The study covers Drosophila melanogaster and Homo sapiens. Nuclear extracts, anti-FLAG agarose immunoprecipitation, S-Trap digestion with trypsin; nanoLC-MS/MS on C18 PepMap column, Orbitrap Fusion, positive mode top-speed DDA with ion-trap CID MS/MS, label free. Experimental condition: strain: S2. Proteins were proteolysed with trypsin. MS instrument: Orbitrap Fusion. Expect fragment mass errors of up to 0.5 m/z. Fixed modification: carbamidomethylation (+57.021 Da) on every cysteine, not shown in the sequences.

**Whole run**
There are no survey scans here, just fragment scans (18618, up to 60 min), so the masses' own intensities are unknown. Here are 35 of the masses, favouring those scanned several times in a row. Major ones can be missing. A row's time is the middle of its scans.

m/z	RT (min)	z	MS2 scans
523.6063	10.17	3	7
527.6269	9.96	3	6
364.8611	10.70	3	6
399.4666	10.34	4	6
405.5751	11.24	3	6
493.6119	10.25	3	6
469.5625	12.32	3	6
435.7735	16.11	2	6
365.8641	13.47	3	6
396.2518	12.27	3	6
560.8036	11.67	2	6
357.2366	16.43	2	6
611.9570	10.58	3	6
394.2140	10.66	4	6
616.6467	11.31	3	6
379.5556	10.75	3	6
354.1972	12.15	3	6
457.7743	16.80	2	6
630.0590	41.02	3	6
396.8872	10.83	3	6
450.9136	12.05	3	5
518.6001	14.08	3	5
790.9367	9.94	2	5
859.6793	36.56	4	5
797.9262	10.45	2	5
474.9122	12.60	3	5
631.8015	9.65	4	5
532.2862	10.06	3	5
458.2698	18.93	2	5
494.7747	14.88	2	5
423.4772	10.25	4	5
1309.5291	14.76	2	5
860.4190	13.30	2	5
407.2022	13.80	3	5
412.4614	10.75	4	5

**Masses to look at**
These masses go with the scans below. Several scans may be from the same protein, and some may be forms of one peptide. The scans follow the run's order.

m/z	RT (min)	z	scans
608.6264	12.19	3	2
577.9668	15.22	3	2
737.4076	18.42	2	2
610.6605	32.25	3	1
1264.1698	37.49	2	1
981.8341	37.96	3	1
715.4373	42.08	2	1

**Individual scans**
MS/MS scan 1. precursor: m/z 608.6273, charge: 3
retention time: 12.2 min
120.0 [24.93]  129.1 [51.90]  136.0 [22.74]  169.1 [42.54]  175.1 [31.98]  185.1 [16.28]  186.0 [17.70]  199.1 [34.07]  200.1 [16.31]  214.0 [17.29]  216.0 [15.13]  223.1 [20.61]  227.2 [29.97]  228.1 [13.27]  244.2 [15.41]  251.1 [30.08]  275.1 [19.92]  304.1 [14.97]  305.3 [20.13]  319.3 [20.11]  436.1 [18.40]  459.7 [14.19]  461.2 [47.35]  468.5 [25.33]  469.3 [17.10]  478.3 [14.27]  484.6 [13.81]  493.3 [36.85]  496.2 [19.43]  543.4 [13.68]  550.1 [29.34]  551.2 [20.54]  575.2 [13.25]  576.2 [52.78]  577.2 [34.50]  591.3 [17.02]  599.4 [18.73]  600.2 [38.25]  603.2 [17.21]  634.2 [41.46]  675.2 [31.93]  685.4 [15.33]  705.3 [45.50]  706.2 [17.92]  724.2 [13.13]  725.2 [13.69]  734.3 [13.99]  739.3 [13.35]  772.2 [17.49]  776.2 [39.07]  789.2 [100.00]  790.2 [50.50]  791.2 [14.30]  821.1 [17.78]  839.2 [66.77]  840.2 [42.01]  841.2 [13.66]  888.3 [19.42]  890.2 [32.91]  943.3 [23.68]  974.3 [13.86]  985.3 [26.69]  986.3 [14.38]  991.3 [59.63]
First choice: HLANNSSDPVNVDSQAR, probability 99%
From: Regulator of G-protein signaling loco (loco, Q9VCX1)
Peaks accounted for: 175.1 y1, 461.2 y4, 576.2 y5, 675.2 y6, 789.2 y7, 888.3 y8, 985.3 y9, 493.3 y9++, 251.1 b2, 436.1 b4, 550.1 b5, 319.3 b6++, 724.2 b7, 839.2 b8, 468.5 b9++, 575.2 b11++, 772.2 y7-NH3, 304.1 b3-H2O, 459.7 b9-H2O++, 223.1 a2, 790.2 y7 isotope, 840.2 b8 isotope, 986.3 y9 isotope

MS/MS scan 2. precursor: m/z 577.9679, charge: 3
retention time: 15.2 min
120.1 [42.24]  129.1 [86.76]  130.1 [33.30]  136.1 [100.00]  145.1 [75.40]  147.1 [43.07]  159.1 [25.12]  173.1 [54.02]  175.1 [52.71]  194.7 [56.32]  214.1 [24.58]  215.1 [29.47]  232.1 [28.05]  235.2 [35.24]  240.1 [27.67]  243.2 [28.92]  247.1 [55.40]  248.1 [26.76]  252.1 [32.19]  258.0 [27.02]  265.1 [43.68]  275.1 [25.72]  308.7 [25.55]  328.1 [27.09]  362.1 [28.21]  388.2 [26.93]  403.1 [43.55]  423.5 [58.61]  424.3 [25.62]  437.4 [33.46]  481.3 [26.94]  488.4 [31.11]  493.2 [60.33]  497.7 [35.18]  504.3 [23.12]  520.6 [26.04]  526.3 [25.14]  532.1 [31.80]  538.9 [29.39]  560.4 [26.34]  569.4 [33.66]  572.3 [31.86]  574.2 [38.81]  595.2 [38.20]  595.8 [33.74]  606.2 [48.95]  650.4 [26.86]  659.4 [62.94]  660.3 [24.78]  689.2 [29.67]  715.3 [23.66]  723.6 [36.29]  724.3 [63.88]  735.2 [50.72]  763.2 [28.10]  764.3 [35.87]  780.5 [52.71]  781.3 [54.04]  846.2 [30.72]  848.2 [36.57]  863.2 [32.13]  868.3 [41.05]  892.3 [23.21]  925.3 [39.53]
First choice: TAIEKLDDTELN(deam)GRR, probability 99%
From: Serine-arginine protein 55 (B52, P26686)
Peaks accounted for: 175.1 y1, 388.2 y3, 308.7 y5++, 481.3 y8++, 538.9 y9++, 595.2 y10++, 659.4 y11++, 724.3 y12++, 780.5 y13++, 173.1 b2, 650.4 y11-H2O++, 526.3 b5-NH3, 145.1 a2, 258.0 a3, 572.3 p-H2O+++

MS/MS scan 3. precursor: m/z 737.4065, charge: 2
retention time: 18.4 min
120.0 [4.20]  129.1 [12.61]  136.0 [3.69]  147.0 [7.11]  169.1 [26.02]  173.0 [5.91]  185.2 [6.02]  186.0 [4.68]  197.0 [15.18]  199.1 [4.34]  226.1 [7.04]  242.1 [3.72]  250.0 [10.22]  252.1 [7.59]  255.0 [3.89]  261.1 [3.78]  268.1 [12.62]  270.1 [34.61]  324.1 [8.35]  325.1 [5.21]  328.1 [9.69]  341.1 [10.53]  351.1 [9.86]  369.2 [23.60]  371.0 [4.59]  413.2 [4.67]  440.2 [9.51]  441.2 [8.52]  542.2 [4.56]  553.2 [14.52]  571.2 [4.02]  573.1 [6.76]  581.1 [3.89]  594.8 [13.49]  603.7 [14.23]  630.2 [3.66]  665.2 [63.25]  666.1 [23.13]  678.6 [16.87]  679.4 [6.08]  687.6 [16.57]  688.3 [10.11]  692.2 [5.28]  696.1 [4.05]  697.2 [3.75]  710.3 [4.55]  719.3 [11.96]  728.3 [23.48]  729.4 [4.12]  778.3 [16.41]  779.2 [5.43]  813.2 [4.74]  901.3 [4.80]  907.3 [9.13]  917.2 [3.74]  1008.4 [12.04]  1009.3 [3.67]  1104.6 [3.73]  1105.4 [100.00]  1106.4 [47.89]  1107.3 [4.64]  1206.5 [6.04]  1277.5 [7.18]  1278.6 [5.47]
First choice: VPATPTEIPQPAPR, probability 99%
From: Regulator of G-protein signaling loco (loco, Q9VCX1)
Peaks accounted for: 440.2 y4, 665.2 y6, 778.3 y7, 907.3 y8, 1008.4 y9, 1105.4 y10, 553.2 y10++, 1206.5 y11, 603.7 y11++, 1277.5 y12, 687.6 y13++, 197.0 b2, 268.1 b3, 369.2 b4, 255.0 y2-NH3, 594.8 y11-H2O++, 250.0 b3-H2O, 351.1 b4-H2O, 169.1 a2, 341.1 a4, 728.3 p-H2O++, 666.1 y6 isotope, 779.2 y7 isotope, 1009.3 y9 isotope, 1106.4 y10 isotope, 1278.6 y12 isotope

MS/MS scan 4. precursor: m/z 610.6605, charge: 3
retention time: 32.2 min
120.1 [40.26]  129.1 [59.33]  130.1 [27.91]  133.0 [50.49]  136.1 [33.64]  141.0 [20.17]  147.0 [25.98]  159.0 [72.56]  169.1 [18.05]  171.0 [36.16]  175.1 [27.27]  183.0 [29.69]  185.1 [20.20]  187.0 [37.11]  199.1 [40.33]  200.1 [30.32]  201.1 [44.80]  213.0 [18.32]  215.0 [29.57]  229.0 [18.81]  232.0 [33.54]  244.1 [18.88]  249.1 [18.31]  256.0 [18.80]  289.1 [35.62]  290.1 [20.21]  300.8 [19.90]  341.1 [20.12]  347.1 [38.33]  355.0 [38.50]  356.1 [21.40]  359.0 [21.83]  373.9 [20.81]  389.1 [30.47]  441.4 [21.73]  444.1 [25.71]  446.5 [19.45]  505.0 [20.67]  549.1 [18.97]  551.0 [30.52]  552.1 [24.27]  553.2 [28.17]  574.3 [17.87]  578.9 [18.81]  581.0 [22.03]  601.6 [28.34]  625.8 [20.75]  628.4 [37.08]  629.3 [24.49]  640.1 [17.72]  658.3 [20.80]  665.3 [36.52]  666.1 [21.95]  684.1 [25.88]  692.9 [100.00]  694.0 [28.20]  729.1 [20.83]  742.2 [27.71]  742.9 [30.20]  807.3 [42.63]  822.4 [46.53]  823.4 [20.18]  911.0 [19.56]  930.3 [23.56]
First choice: DACVEVLLNKIEEVAK, probability 99%
From: Fanconi anemia group D2 protein homolog (Fancd2, Q8MYL1)
Peaks accounted for: 147.0 y1, 930.3 y8, 578.9 y10++, 822.4 y14++, 187.0 b2, 347.1 b3, 807.3 b14++, 129.1 y1-H2O, 169.1 b2-H2O, 159.0 a2, 628.4 y11++ or b11++, 684.1 b12-H2O++ or y12-H2O++, 692.9 y12++ or b12++

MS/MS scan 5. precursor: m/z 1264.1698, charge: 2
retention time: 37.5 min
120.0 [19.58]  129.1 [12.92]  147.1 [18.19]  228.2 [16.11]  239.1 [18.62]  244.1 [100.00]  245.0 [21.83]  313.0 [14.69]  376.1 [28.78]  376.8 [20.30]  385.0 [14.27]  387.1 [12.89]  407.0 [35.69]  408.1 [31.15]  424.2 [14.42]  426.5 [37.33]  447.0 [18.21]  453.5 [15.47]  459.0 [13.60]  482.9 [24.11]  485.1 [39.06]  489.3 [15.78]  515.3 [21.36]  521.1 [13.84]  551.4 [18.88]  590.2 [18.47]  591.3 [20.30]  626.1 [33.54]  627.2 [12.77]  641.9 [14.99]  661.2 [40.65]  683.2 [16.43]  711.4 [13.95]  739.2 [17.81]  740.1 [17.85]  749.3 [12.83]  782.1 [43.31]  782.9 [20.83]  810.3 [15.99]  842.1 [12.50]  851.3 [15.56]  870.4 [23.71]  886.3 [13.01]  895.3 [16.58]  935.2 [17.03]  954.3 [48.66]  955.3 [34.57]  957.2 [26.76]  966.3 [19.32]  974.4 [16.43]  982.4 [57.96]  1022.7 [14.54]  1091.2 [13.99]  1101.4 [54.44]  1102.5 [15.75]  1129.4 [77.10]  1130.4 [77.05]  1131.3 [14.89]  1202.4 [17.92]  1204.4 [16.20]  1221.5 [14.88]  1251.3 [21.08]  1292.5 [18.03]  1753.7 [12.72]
First choice: ALQQQQIGTLEDLDSLIATINSR, probability 90%
From: Actin-related protein 5 (Arp5, Q9VEC3)
Peaks accounted for: 376.1 y3, 489.3 y4, 590.2 y5, 661.2 y6, 974.4 y9, 1202.4 y11, 313.0 b3, 810.3 b7, 1753.7 b16, 244.1 y2-H2O, 424.2 b4-NH3, 551.4 b5-H2O

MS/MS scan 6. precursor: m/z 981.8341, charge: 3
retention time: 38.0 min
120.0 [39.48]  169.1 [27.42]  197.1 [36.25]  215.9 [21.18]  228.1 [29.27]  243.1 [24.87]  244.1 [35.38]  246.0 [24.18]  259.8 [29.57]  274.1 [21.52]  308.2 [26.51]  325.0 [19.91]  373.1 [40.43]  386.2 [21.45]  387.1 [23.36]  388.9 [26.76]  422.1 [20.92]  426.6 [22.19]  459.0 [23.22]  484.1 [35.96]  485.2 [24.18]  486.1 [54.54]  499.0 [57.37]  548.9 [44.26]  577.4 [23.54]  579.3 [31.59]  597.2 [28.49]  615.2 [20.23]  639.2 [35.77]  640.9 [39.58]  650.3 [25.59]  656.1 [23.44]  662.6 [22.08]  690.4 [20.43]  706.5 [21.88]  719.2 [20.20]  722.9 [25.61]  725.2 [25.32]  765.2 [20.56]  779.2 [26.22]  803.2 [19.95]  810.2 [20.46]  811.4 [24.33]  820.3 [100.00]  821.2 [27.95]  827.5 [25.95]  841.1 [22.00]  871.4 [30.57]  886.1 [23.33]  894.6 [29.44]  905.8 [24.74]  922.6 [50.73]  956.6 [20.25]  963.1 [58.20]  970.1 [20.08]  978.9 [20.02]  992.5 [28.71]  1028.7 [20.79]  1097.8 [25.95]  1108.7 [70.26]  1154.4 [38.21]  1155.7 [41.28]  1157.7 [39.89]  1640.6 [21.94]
First choice: ELDSGLLCVIGFPAFAVDDAQLIHNTK, probability 90%
From: Probable phosphorylase b kinase regulatory subunit alpha (CG7766, Q9W391)
Peaks accounted for: 499.0 y4, 725.2 y6, 1154.4 y10, 662.6 y12++, 820.3 y15++, 922.6 y17++, 978.9 y18++, 1028.7 y19++, 1108.7 y20++, 243.1 b2, 615.2 b6, 308.2 b6++, 579.3 b11++, 810.2 b15++, 811.4 y15-H2O++, 484.1 b5-H2O, 597.2 b6-H2O, 1157.7 b22-H2O++ or b11, 120.0 immonium F

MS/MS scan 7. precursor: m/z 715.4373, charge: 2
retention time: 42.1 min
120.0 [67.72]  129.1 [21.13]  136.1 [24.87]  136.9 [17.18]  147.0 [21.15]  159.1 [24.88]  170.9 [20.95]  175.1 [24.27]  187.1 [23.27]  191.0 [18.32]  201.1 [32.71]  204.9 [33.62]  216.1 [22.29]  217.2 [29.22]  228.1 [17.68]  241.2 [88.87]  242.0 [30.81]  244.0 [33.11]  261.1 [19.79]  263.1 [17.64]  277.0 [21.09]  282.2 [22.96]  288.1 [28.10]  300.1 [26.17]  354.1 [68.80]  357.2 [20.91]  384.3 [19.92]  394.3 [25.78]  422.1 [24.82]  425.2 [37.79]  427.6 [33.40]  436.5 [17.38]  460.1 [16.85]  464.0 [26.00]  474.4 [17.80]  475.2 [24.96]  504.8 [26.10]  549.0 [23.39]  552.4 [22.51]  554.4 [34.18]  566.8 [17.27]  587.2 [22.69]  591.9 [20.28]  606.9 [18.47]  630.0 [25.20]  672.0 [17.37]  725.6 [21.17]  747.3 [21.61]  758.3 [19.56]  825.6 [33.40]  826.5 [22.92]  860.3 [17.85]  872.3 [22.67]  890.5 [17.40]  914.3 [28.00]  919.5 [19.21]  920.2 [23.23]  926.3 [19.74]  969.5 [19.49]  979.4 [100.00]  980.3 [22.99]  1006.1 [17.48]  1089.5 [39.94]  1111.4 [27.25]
First choice: no reliable match

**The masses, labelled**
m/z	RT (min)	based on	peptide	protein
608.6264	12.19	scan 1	HLANNSSDPVNVDSQAR	loco
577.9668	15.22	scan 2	TAIEKLDDTELN(deam)GRR	B52
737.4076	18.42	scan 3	VPATPTEIPQPAPR	loco
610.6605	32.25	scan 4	DACVEVLLNKIEEVAK	Fancd2
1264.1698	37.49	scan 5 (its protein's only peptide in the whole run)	ALQQQQIGTLEDLDSLIATINSR	Arp5 (rests on one peptide)
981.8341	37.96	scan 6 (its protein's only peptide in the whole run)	ELDSGLLCVIGFPAFAVDDAQLIHNTK	CG7766 (rests on one peptide)
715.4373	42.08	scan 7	unlabelled	-

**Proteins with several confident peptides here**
- Scans 1 and 3: 2 peptides of Regulator of G-protein signaling loco (loco, Q9VCX1). These scans cover residues 883-899 and 1411-1424 of its 1541 residues.